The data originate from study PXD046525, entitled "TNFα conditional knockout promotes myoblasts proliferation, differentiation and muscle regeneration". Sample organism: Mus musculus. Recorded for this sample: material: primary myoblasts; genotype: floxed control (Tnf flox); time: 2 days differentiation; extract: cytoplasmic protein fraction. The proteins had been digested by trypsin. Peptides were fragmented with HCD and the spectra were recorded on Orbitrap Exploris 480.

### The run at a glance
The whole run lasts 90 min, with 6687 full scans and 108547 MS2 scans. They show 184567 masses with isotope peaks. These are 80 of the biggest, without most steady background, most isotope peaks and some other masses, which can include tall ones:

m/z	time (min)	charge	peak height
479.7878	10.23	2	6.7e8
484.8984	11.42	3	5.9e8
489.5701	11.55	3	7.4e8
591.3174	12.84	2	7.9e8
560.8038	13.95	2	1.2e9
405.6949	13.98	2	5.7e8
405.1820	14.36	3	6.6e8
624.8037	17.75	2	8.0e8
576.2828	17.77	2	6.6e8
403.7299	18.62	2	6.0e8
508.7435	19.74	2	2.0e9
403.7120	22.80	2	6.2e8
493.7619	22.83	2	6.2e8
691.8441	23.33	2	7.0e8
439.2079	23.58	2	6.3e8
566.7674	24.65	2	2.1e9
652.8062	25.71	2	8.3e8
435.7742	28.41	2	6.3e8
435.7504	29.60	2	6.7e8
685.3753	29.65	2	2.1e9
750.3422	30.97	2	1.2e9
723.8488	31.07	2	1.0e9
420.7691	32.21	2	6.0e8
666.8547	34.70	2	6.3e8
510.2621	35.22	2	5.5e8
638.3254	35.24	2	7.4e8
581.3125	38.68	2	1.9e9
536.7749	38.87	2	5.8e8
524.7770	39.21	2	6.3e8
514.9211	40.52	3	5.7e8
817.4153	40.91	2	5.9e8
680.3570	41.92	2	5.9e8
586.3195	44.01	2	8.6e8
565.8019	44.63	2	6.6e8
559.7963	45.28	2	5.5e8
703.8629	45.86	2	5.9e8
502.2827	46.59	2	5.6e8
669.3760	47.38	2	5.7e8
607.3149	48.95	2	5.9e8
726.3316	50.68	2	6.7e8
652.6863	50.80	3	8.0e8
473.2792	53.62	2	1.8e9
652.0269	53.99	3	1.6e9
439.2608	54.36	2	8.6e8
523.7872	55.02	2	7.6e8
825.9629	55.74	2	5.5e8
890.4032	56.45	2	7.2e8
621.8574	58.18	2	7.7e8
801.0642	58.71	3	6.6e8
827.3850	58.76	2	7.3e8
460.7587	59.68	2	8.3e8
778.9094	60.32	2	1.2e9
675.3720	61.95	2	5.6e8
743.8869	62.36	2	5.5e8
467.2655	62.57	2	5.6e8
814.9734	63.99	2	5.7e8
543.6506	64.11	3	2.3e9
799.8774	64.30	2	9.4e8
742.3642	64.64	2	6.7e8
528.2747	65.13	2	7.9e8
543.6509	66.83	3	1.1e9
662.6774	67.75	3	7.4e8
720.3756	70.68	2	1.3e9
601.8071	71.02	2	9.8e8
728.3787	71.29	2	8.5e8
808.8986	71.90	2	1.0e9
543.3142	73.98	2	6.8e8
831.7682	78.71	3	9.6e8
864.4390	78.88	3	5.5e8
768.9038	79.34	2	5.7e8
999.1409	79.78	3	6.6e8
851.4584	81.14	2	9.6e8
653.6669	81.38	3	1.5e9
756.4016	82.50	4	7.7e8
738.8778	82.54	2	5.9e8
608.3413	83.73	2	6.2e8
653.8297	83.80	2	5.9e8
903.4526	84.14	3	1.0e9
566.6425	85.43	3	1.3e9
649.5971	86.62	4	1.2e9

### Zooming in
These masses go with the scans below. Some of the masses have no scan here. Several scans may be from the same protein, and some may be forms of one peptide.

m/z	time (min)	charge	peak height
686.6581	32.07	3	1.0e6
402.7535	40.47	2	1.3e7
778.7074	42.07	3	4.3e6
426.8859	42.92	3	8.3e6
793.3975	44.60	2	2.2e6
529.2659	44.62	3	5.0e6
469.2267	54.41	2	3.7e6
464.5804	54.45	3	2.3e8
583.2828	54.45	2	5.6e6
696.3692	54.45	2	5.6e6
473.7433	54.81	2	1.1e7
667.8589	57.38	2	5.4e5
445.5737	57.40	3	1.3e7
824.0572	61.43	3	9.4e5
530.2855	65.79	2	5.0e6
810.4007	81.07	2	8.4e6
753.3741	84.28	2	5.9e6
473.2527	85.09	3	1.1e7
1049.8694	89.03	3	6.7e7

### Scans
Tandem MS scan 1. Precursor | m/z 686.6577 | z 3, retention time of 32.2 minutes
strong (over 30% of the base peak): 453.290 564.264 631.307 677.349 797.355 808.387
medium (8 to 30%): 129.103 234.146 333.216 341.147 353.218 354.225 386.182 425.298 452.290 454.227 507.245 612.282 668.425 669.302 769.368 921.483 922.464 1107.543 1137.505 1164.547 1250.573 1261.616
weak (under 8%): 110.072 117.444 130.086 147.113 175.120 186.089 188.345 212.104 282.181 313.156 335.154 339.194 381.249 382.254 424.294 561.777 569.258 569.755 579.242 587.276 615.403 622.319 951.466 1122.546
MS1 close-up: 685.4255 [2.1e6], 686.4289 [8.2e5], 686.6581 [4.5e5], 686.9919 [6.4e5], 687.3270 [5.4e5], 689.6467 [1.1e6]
Labelled peaks: y1 (147.113), y2 (234.146), y5 (507.245), y6 (564.264), y7 (677.349), y8 (808.387), y9 (921.483), y11 (1107.543), y12 (1164.547), y13 (1261.616), y13^2 (631.307), b3 (386.182), b5 (612.282), b6 (669.302), b6^2 (335.154), b7 (797.355), b11 (1137.505), b11^2 (569.258), b12 (1250.573), y1-H2O (129.103), y1-NH3 (130.086), y13-H2O^2 (622.319), a7 (769.368), int GQ (186.089), int PGG (212.104), int PGGE (341.147), b11^2 isotope (569.755)
Candidates, best first:
* NRDPEGQPGGELMLGGTDSK (99%)
Protein: Cathepsin D (Ctsd, P18242)

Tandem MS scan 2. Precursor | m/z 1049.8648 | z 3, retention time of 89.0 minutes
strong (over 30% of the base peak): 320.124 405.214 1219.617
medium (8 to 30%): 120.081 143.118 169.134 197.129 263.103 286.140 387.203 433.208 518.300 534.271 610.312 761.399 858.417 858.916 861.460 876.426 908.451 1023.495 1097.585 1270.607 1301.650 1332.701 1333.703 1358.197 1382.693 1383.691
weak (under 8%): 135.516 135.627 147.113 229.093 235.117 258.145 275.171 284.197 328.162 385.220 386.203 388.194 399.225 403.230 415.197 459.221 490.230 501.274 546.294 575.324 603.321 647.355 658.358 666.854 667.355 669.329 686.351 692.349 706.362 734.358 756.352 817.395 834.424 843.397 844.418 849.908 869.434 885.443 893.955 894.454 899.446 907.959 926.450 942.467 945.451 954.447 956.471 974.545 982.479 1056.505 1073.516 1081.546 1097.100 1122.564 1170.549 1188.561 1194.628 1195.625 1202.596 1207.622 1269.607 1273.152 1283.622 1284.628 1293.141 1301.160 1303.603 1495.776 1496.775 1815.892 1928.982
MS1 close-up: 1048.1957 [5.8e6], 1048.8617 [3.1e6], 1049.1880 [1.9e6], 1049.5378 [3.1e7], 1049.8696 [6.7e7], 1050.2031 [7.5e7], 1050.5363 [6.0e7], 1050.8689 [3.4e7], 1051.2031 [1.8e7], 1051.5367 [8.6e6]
Labelled peaks: y1 (147.113), y2 (275.171), y3 (403.230), y4 (534.271), y5 (647.355), y6 (761.399), y7 (876.426), y8 (1023.495), y9 (1122.564), y10 (1219.617), y10^2 (610.312), y11 (1332.701), y11^2 (666.854), y19^2 (1097.585), y21^2 (1207.622), y22^2 (1273.152), y24^2 (1358.197), b2 (263.103), b3 (320.124), b4 (433.208), b5 (546.294), b6 (603.321), b7 (734.358), b9 (954.447), b11 (1188.561), b12 (1301.650), b16^2 (858.916), b17 (1815.892), b17^2 (908.451), b18 (1928.982), y2-NH3 (258.145), y3-H2O (385.220), y3-NH3 (386.203), y7-H2O (858.417), y10-NH3 (1202.596), y23-NH3^2 (1293.141), b4-H2O (415.197), b11-H2O (1170.549), b12-H2O (1283.622), b16-H2O^2 (849.908), b17-H2O^2 (899.446), b18-NH3^2 (956.471), a4 (405.214), a5 (518.300), a6 (575.324), a7 (706.362), a9 (926.450), int PV-CO (169.134), int PV (197.129), int PH (235.117), int GIL (284.197), int DGI (286.140), int DGIL (399.225), int FDNL (490.230), int PVFDNL (686.351), imm(F) (120.081), y11^2 isotope (667.355), b12-H2O isotope (1284.628), y11 isotope (1333.703)
Candidates, best first:
* FDGILGMGYPHISVN[Deamidated]NVLPVFDNLMQQK (50%)
* FDGILGMGYPHISVNN[Deamidated]VLPVFDNLMQQK (40%)
The peaks do not settle the modification site.
Protein: Cathepsin D (Ctsd, P18242)

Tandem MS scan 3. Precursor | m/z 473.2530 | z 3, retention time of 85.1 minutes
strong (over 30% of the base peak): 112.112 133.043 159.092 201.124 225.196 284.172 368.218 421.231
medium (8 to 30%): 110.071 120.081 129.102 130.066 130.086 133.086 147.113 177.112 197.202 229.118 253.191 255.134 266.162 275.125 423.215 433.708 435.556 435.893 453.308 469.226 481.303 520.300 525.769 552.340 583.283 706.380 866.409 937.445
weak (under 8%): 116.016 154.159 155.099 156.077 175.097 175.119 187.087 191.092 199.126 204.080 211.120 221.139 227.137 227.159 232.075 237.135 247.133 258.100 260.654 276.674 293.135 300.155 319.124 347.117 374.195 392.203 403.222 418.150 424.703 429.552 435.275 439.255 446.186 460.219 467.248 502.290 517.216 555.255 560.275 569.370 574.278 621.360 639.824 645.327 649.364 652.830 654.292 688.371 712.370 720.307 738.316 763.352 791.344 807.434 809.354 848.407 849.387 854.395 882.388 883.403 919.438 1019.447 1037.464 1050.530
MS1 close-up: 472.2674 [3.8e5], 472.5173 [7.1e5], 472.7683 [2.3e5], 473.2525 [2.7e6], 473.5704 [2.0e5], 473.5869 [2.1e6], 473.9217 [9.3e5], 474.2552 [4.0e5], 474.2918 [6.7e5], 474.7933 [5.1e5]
Labelled peaks: y1 (147.113), y2 (284.172), y3 (421.231), y3^2 (211.120), y4 (520.300), y4^2 (260.654), y5 (706.380), y6 (866.409), y6^2 (433.708), y7 (937.445), y7^2 (469.226), y8 (1050.530), y8^2 (525.769), y9^2 (583.283), y10^2 (639.824), b2 (253.191), b3 (368.218), b4 (481.303), b5 (552.340), b6 (712.370), y1-H2O (129.102), y1-NH3 (130.086), y2-H2O (266.162), y3-H2O (403.222), y4-H2O (502.290), y6-NH3 (849.387), y9-H2O^2 (574.278), a1 (112.112), a2 (225.196), a4 (453.308), precursor-H2O^3 (467.248), int LD-CO (201.124), int AC[Carbamidomethyl]-CO (204.080), int LD (229.118), int AC[Carbamidomethyl] (232.075), int VH (237.135), int HH-CO (247.133), int HH (275.125), int DIA (300.155), int C[Carbamidomethyl]W-CO (319.124), int C[Carbamidomethyl]W (347.117), int VHH (374.195), int WVH (423.215), int C[Carbamidomethyl]WV (446.186), int WVHH (560.275), imm(H) (110.071), imm(C(cam)) (133.043), imm(W) (159.092)
Candidates, best first:
* [Delta:H(2)C(2)]-ILDIAC[Carbamidomethyl]WVHHK (90%)
Protein: Cathepsin D (Ctsd, P18242)

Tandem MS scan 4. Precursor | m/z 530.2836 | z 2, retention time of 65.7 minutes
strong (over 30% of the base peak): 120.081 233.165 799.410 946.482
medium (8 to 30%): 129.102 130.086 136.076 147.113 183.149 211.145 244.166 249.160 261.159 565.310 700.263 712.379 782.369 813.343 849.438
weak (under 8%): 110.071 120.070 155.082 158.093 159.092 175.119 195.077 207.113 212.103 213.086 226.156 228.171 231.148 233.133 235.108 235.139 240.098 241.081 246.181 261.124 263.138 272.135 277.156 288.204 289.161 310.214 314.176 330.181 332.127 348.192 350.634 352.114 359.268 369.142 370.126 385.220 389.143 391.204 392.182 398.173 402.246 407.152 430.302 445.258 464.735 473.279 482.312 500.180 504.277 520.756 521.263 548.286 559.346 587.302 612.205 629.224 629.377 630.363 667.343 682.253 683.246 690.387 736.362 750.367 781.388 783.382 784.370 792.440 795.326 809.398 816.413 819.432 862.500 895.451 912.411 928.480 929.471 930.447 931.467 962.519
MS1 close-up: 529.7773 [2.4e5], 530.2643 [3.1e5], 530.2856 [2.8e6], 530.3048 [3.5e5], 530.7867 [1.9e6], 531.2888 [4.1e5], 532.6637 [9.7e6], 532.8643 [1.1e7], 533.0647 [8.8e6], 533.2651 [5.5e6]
Labelled peaks: y1 (175.119), y2 (289.161), y3 (402.246), y4 (565.310), y5 (712.379), y6 (799.410), y7 (946.482), b2 (261.159), b3 (348.192), y1-NH3 (158.093), y2-NH3 (272.135), y3-NH3 (385.220), y4-NH3 (548.286), y6-H2O^2 (391.204), y7-H2O^2 (464.735), b3-H2O (330.181), a2 (233.165), int FS-CO (207.113), int FS (235.108), int YL-CO (249.160), int YL (277.156), int SFY (398.173), imm(F) (120.081), imm(Y) (136.076)
Candidates, best first:
* IFSFYLNR (99%)
Protein: Cathepsin D (Ctsd, P18242)

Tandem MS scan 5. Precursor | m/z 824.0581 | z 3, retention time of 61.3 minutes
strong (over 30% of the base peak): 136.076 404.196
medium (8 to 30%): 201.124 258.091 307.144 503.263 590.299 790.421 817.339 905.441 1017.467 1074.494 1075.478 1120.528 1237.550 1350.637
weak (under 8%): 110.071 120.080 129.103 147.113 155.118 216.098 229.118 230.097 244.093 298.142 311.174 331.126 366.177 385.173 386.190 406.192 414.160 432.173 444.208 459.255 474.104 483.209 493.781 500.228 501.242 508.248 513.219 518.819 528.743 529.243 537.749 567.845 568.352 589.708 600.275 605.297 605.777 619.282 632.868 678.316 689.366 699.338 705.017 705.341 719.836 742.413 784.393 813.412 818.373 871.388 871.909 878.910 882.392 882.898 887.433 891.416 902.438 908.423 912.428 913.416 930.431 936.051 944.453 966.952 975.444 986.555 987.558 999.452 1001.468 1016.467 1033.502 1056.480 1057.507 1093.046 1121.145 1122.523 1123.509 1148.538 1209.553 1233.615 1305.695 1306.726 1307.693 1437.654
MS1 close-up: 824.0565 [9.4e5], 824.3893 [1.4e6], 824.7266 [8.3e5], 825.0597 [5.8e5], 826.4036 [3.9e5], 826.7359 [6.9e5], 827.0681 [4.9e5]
Labelled peaks: y1 (147.113), y2 (307.144), y3 (404.196), y4 (503.263), y5 (590.299), y6 (689.366), y7 (790.421), y8 (905.441), y9 (1033.502), y10 (1120.528), y11 (1233.615), b2 (229.118), b3 (366.177), b4 (529.243), b8 (817.339), b9 (930.431), b10 (1017.467), b11 (1074.494), b11^2 (537.749), b12 (1237.550), b12^2 (619.282), b13 (1350.637), b14 (1437.654), b17^2 (891.416), y1-H2O (129.103), y8-H2O (887.433), y9-NH3 (1016.467), y9-H2O^2 (508.248), b9-H2O (912.428), b10-H2O (999.452), b10-H2O^2 (500.228), b11-H2O (1056.480), b11-H2O^2 (528.743), b17-H2O^2 (882.392), b17-NH3^2 (882.898), b19-H2O^2 (975.444), a2 (201.124), a9 (902.438), a12 (1209.553), precursor-NH3^3 (818.373), int SQ (216.098), int PC[Carbamidomethyl]-CO (230.097), int QD (244.093), int PC[Carbamidomethyl] (258.091), int SQD (331.126), int SQDT (432.173), int LSQD (444.208), imm(H) (110.071), imm(Y) (136.076)
Candidates, best first:
* DIHYGSGSLSGYLSQDTVSVPC[Carbamidomethyl]K (99%)
Protein: Cathepsin D (Ctsd, P18242)

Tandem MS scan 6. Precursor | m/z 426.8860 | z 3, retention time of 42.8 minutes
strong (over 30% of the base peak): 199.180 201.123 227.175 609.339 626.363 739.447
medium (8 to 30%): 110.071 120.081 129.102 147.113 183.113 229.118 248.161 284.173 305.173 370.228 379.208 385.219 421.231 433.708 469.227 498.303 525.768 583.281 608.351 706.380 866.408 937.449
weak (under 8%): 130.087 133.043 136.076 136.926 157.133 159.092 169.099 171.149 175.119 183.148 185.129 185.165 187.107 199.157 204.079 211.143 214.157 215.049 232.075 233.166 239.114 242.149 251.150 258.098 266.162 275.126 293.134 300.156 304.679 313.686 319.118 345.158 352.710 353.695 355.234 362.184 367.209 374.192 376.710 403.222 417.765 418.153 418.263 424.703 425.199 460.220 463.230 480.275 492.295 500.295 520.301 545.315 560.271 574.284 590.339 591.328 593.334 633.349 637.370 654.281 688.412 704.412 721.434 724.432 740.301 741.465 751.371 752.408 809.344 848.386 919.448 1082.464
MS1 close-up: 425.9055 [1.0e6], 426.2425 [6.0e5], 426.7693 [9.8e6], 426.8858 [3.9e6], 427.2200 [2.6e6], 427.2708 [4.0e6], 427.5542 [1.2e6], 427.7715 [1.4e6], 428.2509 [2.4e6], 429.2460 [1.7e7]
Relative to scan 3, this peptide measures about 139.10 Da lighter. The peaks in common include scan 3's y4, y5, y6, y6^2, y7, y7^2, y8^2 and y9^2. Moved by the same mass: that scan's b3 to 229.118 (b2 here).
Labelled peaks: y1 (147.113), y2 (284.173), y3 (421.231), y4 (520.301), y5 (706.380), y5^2 (353.695), y6 (866.408), y6^2 (433.708), y7 (937.449), y7^2 (469.227), y8^2 (525.768), y9^2 (583.281), b2 (229.118), y1-H2O (129.102), y1-NH3 (130.087), y2-H2O (266.162), y3-H2O (403.222), y6-NH3^2 (425.199), y9-H2O^2 (574.284), a2 (201.123), int DIA (300.156), int IAC[Carbamidomethyl] (345.158), int VHH (374.192), int AC[Carbamidomethyl]W (418.153), int WVHH (560.271), imm(H) (110.071), imm(C(cam)) (133.043), imm(W) (159.092)
Candidates, best first:
* LDIAC[Carbamidomethyl]WVHHK (99%)
Protein: Cathepsin D (Ctsd, P18242)

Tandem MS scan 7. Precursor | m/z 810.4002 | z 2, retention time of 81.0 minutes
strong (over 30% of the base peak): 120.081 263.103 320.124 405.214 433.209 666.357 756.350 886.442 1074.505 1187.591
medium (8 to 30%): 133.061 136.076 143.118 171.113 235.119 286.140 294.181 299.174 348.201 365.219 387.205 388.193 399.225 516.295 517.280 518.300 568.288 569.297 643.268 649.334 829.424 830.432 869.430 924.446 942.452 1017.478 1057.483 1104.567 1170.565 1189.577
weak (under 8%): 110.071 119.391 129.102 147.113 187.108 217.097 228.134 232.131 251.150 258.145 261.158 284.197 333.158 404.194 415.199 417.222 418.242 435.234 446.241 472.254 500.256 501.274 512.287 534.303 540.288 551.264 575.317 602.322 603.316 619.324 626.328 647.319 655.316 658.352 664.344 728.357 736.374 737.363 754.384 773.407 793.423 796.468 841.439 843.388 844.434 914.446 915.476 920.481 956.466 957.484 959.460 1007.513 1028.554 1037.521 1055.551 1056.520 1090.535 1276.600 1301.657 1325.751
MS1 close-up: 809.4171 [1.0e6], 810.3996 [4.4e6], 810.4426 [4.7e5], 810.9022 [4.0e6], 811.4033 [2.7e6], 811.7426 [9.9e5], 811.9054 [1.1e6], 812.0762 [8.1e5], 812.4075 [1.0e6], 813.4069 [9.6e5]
Labelled peaks: y1 (133.061), y2 (232.131), y5 (569.297), y6 (666.357), y7 (829.424), y8 (886.442), y9 (1017.478), y10 (1074.505), y11 (1187.591), b2 (263.103), b3 (320.124), b4 (433.209), b6 (603.316), y6-NH3 (649.334), y10-NH3 (1057.483), y11-NH3 (1170.565), y14-NH3^2 (728.357), b4-H2O (415.199), a4 (405.214), a6 (575.317), int GI-CO (143.118), int GI (171.113), int SV (187.108), int PH (235.119), int HI (251.150), int GIL (284.197), int DGI (286.140), int PHI (348.201), int DGIL (399.225), int PHIS (435.234), int PHISV (534.303), imm(H) (110.071), imm(F) (120.081), imm(Y) (136.076)
Candidates, best first:
* FDGILGMGYPHISVN (99%)
Protein: Cathepsin D (Ctsd, P18242)

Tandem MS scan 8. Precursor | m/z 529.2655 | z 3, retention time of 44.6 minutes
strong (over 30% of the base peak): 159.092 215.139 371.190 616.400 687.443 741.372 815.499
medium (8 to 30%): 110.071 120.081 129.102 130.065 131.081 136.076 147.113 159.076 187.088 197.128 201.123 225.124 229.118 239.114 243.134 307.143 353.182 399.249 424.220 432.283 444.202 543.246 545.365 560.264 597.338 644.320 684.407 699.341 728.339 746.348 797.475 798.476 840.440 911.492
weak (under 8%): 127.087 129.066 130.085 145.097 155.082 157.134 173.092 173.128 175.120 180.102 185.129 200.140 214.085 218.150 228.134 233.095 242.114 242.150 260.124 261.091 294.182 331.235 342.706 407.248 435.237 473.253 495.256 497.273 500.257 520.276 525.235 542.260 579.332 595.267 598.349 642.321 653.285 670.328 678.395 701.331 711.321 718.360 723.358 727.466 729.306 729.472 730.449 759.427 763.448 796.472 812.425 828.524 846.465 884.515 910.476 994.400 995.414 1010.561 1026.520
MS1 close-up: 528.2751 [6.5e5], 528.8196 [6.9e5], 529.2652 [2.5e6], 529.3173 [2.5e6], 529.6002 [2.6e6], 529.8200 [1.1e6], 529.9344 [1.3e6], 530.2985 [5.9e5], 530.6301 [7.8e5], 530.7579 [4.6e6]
Labelled peaks: y1 (147.113), y2 (307.143), y3 (444.202), y5 (644.320), y6 (741.372), y6^2 (371.190), y7 (840.440), y8 (1026.520), b2 (159.076), b6 (560.264), b7 (746.348), y1-H2O (129.102), y1-NH3 (130.085), y6-H2O (723.358), b6-H2O (542.260), b6-NH3 (543.246), b7-H2O (728.339), a2 (131.081), int PSIH (435.237), int PSIHC[Carbamidomethyl] (595.267), imm(H) (110.071), imm(W) (159.092)
Candidates, best first:
* TGSSNLWVPSIHC[Carbamidomethyl]K (99%)
Protein: Cathepsin D (Ctsd, P18242)

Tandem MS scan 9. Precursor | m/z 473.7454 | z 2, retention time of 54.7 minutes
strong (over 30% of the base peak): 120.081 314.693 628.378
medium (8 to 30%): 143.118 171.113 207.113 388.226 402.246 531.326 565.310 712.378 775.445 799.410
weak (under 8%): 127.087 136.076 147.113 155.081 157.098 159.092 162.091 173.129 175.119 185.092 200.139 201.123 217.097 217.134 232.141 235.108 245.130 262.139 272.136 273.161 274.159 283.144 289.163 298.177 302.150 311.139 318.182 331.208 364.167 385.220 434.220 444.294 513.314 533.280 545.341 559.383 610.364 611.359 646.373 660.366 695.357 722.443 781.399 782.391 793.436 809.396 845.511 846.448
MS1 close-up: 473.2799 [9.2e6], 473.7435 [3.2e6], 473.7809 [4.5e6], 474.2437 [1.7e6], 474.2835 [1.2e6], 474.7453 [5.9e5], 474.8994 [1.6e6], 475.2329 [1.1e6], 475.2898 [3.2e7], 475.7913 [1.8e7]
Compared with scan 4, the neutral mass is about 113.08 Da lighter. Recurring here: scan 4's y1, y2, y3, y4, y5 and y6.
Labelled peaks: y1 (175.119), y2 (289.163), y3 (402.246), y4 (565.310), y5 (712.378), y6 (799.410), b2 (235.108), y2-NH3 (272.136), y3-NH3 (385.220), y5-NH3 (695.357), y6-H2O (781.399), b2-H2O (217.097), b3-H2O (364.167), a2 (207.113), int FY-CO (283.144), int FY (311.139), imm(F) (120.081), imm(Y) (136.076)
Candidates, best first:
* FSFYLNR (99%)
Protein: Cathepsin D (Ctsd, P18242) (or a close relative)

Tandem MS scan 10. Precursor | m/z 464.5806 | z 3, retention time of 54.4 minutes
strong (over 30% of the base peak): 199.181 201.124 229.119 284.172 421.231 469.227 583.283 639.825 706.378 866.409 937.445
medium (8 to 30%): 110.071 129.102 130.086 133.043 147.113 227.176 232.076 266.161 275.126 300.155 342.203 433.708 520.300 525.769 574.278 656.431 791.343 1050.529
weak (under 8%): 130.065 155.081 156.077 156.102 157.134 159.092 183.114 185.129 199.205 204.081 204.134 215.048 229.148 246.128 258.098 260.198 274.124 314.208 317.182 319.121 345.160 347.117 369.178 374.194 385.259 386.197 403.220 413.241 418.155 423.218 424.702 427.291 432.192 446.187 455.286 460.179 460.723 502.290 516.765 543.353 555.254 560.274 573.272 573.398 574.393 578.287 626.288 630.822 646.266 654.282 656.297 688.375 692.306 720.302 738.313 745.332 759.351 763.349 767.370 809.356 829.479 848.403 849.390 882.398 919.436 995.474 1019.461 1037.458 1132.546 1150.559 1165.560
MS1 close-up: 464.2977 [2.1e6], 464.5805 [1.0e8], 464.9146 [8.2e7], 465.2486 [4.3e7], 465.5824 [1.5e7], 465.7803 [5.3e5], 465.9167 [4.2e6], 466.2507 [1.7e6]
Compared with scan 3, the neutral mass is about 26.02 Da lighter. Recurring here: scan 3's y6, y6^2, y7, y7^2, y8, y8^2, y9^2 and y10^2. Moved by the same mass: that scan's b2 to 227.176, b3 to 342.203, b4 to 455.286.
Labelled peaks: y1 (147.113), y2 (284.172), y3 (421.231), y4 (520.300), y5 (706.378), y6 (866.409), y6^2 (433.708), y7 (937.445), y7^2 (469.227), y8 (1050.529), y8^2 (525.769), y9 (1165.560), y9^2 (583.283), y10^2 (639.825), b2 (227.176), b3 (342.203), b4 (455.286), y1-H2O (129.102), y1-NH3 (130.086), y2-H2O (266.161), y3-H2O (403.220), y4-H2O (502.290), y6-NH3 (849.390), y9-H2O^2 (574.278), y10-H2O^2 (630.822), a2 (199.181), a3 (314.208), a4 (427.291), int IA-CO (157.134), int IA (185.129), int LD-CO (201.124), int AC[Carbamidomethyl]-CO (204.081), int LD (229.119), int AC[Carbamidomethyl] (232.076), int HH (275.126), int DIA (300.155), int C[Carbamidomethyl]W-CO (319.121), int IAC[Carbamidomethyl] (345.160), int C[Carbamidomethyl]W (347.117), int VHH (374.194), int LDIA (413.241), int AC[Carbamidomethyl]W (418.155), int C[Carbamidomethyl]WV (446.187), int WVHH (560.274), imm(H) (110.071), imm(C(cam)) (133.043), imm(W) (159.092)
Candidates, best first:
* ILDIAC[Carbamidomethyl]WVHHK (99%)
Protein: Cathepsin D (Ctsd, P18242)

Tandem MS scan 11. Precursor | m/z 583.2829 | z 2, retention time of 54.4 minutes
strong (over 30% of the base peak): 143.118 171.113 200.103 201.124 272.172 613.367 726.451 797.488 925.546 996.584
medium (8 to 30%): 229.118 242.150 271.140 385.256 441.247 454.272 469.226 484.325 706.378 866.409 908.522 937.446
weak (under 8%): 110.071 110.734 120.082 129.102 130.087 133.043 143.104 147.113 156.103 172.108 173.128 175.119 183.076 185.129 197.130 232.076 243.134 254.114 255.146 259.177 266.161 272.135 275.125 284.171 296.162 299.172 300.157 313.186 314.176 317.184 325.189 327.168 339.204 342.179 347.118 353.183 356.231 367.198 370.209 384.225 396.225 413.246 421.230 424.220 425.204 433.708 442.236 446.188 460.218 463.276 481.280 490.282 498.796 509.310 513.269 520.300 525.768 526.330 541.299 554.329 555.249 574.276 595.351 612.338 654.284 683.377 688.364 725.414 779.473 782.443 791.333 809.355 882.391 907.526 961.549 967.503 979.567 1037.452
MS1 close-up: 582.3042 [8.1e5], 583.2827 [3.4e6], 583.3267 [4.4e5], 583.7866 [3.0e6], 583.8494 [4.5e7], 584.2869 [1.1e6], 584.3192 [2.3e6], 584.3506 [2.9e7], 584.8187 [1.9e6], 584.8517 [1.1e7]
Relative to scan 6, this peptide measures about 113.08 Da lighter. The peaks in common include that scan's y3, y4, y5, y6, y6^2, y7, y7^2 and y8^2.
Labelled peaks: y1 (147.113), y2 (284.171), y3 (421.230), y4 (520.300), y5 (706.378), y6 (866.409), y6^2 (433.708), y7 (937.446), y7^2 (469.226), y8^2 (525.768), b2 (229.118), b3 (300.157), b7 (882.391), y1-H2O (129.102), y1-NH3 (130.087), y2-H2O (266.161), a2 (201.124), precursor-H2O^2 (574.276), imm(H) (110.071), imm(C(cam)) (133.043)
Candidates, best first:
* DIAC[Carbamidomethyl]WVHHK (99%)
Protein: Cathepsin D (Ctsd, P18242)

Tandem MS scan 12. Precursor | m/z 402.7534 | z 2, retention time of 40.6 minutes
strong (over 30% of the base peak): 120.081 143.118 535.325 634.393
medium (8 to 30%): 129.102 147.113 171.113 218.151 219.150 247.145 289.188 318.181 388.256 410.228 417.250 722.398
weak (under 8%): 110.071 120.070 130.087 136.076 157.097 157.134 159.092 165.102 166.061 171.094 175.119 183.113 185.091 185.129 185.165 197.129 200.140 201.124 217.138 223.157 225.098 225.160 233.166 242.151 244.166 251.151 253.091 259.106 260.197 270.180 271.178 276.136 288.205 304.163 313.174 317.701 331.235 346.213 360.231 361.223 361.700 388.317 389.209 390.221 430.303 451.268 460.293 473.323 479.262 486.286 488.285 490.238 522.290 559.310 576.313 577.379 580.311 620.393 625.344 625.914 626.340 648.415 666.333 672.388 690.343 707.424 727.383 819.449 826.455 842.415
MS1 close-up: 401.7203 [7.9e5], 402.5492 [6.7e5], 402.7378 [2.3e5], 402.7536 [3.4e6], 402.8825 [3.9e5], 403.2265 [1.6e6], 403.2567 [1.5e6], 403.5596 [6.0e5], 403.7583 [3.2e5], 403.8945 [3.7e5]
Labelled peaks: y1 (147.113), y2 (218.151), y3 (289.188), y4 (388.256), y5 (535.325), y6 (634.393), y6^2 (317.701), b2 (171.113), b3 (270.180), b4 (417.250), y1-H2O (129.102), y1-NH3 (130.087), y2-H2O (200.140), y2-NH3 (201.124), y3-H2O (271.178), a2 (143.118), int VF-CO (219.150), int VAA (242.151), int VF (247.145), int FVA (318.181), int VFV (346.213), int IVF (360.231), imm(F) (120.081)
Candidates, best first:
* GIVFVAAK (99%)
Protein: Cathepsin D (Ctsd, P18242)

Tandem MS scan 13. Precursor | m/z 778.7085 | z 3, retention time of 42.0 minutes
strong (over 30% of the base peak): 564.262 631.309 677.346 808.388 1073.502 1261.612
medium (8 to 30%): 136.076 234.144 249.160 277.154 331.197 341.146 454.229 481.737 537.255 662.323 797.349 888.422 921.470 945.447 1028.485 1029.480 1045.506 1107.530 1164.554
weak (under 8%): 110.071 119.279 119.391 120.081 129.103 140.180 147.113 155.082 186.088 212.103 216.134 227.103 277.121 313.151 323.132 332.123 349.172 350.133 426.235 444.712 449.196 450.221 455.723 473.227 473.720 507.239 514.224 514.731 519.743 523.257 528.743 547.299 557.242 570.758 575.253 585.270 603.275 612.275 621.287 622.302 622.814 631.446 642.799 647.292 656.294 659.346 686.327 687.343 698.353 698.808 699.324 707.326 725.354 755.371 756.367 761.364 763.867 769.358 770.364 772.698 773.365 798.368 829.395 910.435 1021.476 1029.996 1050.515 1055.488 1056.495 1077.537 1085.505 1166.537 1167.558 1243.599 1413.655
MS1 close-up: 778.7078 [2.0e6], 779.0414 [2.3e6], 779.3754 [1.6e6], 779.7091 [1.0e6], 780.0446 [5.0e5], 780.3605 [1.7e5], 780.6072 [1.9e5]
Relative to scan 1, the neutral mass is about 276.15 Da heavier. Recurring here: that scan's y6, y7, y8, y9, y11, y12, y13 and y13^2. Shifted by that mass, divided by the ion's charge: that scan's b3 to 662.323 (b5 here), b5 to 888.422 (b7 here), b6 to 945.447 (b8 here), b6^2 to 473.227 (b8^2 here), b7 to 1073.502 (b9 here).
Labelled peaks: y1 (147.113), y2 (234.144), y3 (349.172), y4 (450.221), y5 (507.239), y6 (564.262), y7 (677.346), y8 (808.388), y9 (921.470), y10 (1050.515), y11 (1107.530), y12 (1164.554), y13 (1261.612), y13^2 (631.309), y20^2 (1029.480), b2 (277.154), b4 (547.299), b5 (662.323), b7 (888.422), b7^2 (444.712), b8 (945.447), b8^2 (473.227), b9 (1073.502), b9^2 (537.255), b12^2 (642.799), b13 (1413.655), b13^2 (707.326), b14^2 (763.867), b15^2 (829.395), y1-H2O (129.103), y2-H2O (216.134), y7-H2O (659.346), y13-H2O (1243.599), y13-H2O^2 (622.302), y14-H2O^2 (686.327), b9-H2O (1055.488), b9-NH3^2 (528.743), b13-NH3^2 (698.808), b21-H2O^2 (1085.505), a2 (249.160), a9 (1045.506), precursor-H2O^3 (772.698), precursor^2 (1167.558), int PG (155.082), int GQ (186.088), int PGG (212.103), int PE (227.103), int PGGE (341.146), int PGGEL (454.229), int PGGELM (585.270), imm(Y) (136.076), b9-H2O isotope (1056.495)
Candidates, best first:
* YLNRDPEGQPGGELMLGGTDSK (99%)
Protein: Cathepsin D (Ctsd, P18242)

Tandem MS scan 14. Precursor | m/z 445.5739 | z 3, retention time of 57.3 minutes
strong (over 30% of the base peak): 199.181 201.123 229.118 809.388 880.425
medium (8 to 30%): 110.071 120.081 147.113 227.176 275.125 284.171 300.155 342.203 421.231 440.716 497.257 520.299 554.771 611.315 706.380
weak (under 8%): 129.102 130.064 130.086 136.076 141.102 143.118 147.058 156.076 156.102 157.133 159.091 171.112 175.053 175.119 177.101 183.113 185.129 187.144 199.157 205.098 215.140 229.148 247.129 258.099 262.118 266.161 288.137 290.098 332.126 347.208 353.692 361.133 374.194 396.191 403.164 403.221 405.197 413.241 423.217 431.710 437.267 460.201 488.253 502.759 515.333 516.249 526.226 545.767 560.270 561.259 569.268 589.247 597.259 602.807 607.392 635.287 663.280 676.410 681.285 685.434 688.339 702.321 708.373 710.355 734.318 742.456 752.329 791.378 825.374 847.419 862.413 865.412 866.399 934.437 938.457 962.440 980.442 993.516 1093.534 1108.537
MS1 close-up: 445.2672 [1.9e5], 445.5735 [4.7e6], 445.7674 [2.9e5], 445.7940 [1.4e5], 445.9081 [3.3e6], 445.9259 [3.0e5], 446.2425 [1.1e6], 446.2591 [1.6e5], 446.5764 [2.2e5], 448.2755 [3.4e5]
Relative to scan 10, this peptide measures about 57.02 Da lighter. Shared peaks include that scan's b2, b3, y1, y2, y3, y4 and y5. Shifted by that mass, divided by the ion's charge: that scan's y6 to 809.388, y6^2 to 405.197, y7 to 880.425, y7^2 to 440.716, y8 to 993.516.
Labelled peaks: y1 (147.113), y2 (284.171), y3 (421.231), y4 (520.299), y5 (706.380), y5^2 (353.692), y6 (809.388), y6^2 (405.197), y7 (880.425), y7^2 (440.716), y8 (993.516), y8^2 (497.257), y9 (1108.537), y9^2 (554.771), y10^2 (611.315), b2 (227.176), b3 (342.203), y1-H2O (129.102), y1-NH3 (130.086), y2-H2O (266.161), y3-H2O (403.221), y9-H2O^2 (545.767), a2 (199.181), int AC-CO (147.058), int IA-CO (157.133), int AC (175.053), int IA (185.129), int LD-CO (201.123), int LD (229.118), int HH-CO (247.129), int HH (275.125), int IAC (288.137), int CW (290.098), int DIA (300.155), int ACW (361.133), int VHH (374.194), int DIAC (403.164), int LDIA (413.241), int WVH (423.217), int ACWV (460.201), int CWVH (526.226), int WVHH (560.270), imm(H) (110.071), imm(W) (159.091)
Candidates, best first:
* ILDIACWVHHK (99%)
Protein: Cathepsin D (Ctsd, P18242)

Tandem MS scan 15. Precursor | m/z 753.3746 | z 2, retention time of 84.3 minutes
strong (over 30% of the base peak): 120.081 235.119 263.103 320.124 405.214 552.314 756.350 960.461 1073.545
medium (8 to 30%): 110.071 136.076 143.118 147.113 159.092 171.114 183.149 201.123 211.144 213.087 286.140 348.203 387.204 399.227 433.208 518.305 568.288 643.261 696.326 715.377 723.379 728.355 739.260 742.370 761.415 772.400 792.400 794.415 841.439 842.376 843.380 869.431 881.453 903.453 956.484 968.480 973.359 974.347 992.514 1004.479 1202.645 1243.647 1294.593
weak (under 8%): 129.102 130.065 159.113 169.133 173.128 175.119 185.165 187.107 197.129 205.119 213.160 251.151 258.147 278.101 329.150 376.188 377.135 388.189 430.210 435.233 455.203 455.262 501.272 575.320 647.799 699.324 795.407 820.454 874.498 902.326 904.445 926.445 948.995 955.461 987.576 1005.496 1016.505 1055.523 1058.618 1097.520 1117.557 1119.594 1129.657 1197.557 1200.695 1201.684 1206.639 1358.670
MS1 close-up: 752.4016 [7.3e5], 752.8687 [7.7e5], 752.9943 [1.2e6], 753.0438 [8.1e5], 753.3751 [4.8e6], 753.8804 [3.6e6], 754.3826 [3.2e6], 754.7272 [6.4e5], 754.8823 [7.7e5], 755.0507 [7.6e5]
Relative to scan 7, the neutral mass is about 114.05 Da lighter. Recurring here: that scan's b2, b3 and b4. Moved by the same mass: that scan's y6 to 552.314 (y5 here), y7 to 715.377 (y6 here), y8 to 772.400 (y7 here), y10 to 960.461 (y9 here), y11 to 1073.545 (y10 here).
Labelled peaks: y2 (205.119), y4 (455.262), y5 (552.314), y6 (715.377), y7 (772.400), y9 (960.461), y10 (1073.545), y12 (1243.647), y13 (1358.670), b2 (263.103), b3 (320.124), b4 (433.208), y2-H2O (187.107), a4 (405.214), int DGI (286.140), int PHI (348.203), int DGIL (399.227), int PHIS (435.233), int GYPH (455.203), imm(H) (110.071), imm(F) (120.081), imm(Y) (136.076)
Candidates, best first:
* FDGILGMGYPHISV (99%)
Protein: Cathepsin D (Ctsd, P18242)

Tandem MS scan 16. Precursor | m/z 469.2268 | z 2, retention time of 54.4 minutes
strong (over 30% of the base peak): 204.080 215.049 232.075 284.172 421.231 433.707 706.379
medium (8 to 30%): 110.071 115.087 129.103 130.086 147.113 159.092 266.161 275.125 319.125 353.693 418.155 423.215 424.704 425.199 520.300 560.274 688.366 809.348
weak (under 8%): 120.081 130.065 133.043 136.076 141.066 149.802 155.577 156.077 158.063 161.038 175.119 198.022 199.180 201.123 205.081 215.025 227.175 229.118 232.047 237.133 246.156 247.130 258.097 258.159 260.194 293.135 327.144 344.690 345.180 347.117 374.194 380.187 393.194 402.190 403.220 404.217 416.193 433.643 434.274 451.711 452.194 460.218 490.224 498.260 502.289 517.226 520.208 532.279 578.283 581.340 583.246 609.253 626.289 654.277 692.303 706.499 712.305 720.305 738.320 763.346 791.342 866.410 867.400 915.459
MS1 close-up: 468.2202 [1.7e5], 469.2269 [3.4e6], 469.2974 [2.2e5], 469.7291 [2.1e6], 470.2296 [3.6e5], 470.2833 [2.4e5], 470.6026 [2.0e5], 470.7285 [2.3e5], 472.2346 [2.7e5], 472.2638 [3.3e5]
Compared with scan 11, the neutral mass is about 228.11 Da lighter. Shared peaks include scan 11's y1, y2, y3, y4, y5, y6 and y6^2. Shifted by that mass: that scan's b7 to 654.277 (b5 here).
Labelled peaks: y1 (147.113), y2 (284.172), y3 (421.231), y4 (520.300), y5 (706.379), y5^2 (353.693), y6 (866.410), y6^2 (433.707), b2 (232.075), b3 (418.155), b4 (517.226), b5 (654.277), b6 (791.342), y1-H2O (129.103), y1-NH3 (130.086), y2-H2O (266.161), y3-H2O (403.220), y4-H2O (502.289), y5-NH3^2 (345.180), y6-NH3^2 (425.199), a2 (204.080), a5 (626.289), a6 (763.346), precursor-H2O^2 (460.218), int VH (237.133), int HH-CO (247.130), int HH (275.125), int C[Carbamidomethyl]W-CO (319.125), int C[Carbamidomethyl]W (347.117), int VHH (374.194), int WVH (423.215), int WVHH (560.274), int C[Carbamidomethyl]WVH (583.246), imm(H) (110.071), imm(C(cam)) (133.043), imm(W) (159.092), a2 isotope (205.081)
Candidates, best first:
* AC[Carbamidomethyl]WVHHK (99%)
Protein: Cathepsin D (Ctsd, P18242)

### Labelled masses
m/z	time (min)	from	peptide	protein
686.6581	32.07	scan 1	NRDPEGQPGGELMLGGTDSK	Ctsd
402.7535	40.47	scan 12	GIVFVAAK	Ctsd
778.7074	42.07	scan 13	YLNRDPEGQPGGELMLGGTDSK	Ctsd
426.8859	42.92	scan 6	LDIAC[Carbamidomethyl]WVHHK	Ctsd
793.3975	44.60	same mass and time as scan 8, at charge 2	TGSSNLWVPSIHC[Carbamidomethyl]K	Ctsd
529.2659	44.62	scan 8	TGSSNLWVPSIHC[Carbamidomethyl]K	Ctsd
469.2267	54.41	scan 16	AC[Carbamidomethyl]WVHHK	Ctsd
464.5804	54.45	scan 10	ILDIAC[Carbamidomethyl]WVHHK	Ctsd
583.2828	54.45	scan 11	DIAC[Carbamidomethyl]WVHHK	Ctsd
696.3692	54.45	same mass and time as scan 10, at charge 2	ILDIAC[Carbamidomethyl]WVHHK	Ctsd
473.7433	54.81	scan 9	FSFYLNR	Ctsd (or a close relative)
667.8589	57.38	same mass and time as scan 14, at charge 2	ILDIACWVHHK	Ctsd
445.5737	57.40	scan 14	ILDIACWVHHK	Ctsd
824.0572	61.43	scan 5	DIHYGSGSLSGYLSQDTVSVPC[Carbamidomethyl]K	Ctsd
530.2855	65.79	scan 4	IFSFYLNR	Ctsd
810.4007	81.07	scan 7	FDGILGMGYPHISVN	Ctsd
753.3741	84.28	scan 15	FDGILGMGYPHISV	Ctsd
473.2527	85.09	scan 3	[Delta:H(2)C(2)]-ILDIAC[Carbamidomethyl]WVHHK	Ctsd
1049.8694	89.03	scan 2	FDGILGMGYPHISVN[Deamidated]NVLPVFDNLMQQK (site uncertain)	Ctsd

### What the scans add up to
- Scans 1, 2, 3, 4, 5, 6, 7, 8, 9, 10, 11, 12, 13, 14, 15 and 16: 14 peptides of Cathepsin D (Ctsd, P18242). These scans cover residues 98-122, 139-161, 185-220 and 226-251 of its 410 residues. 1 of the peptides could also come from a close relative.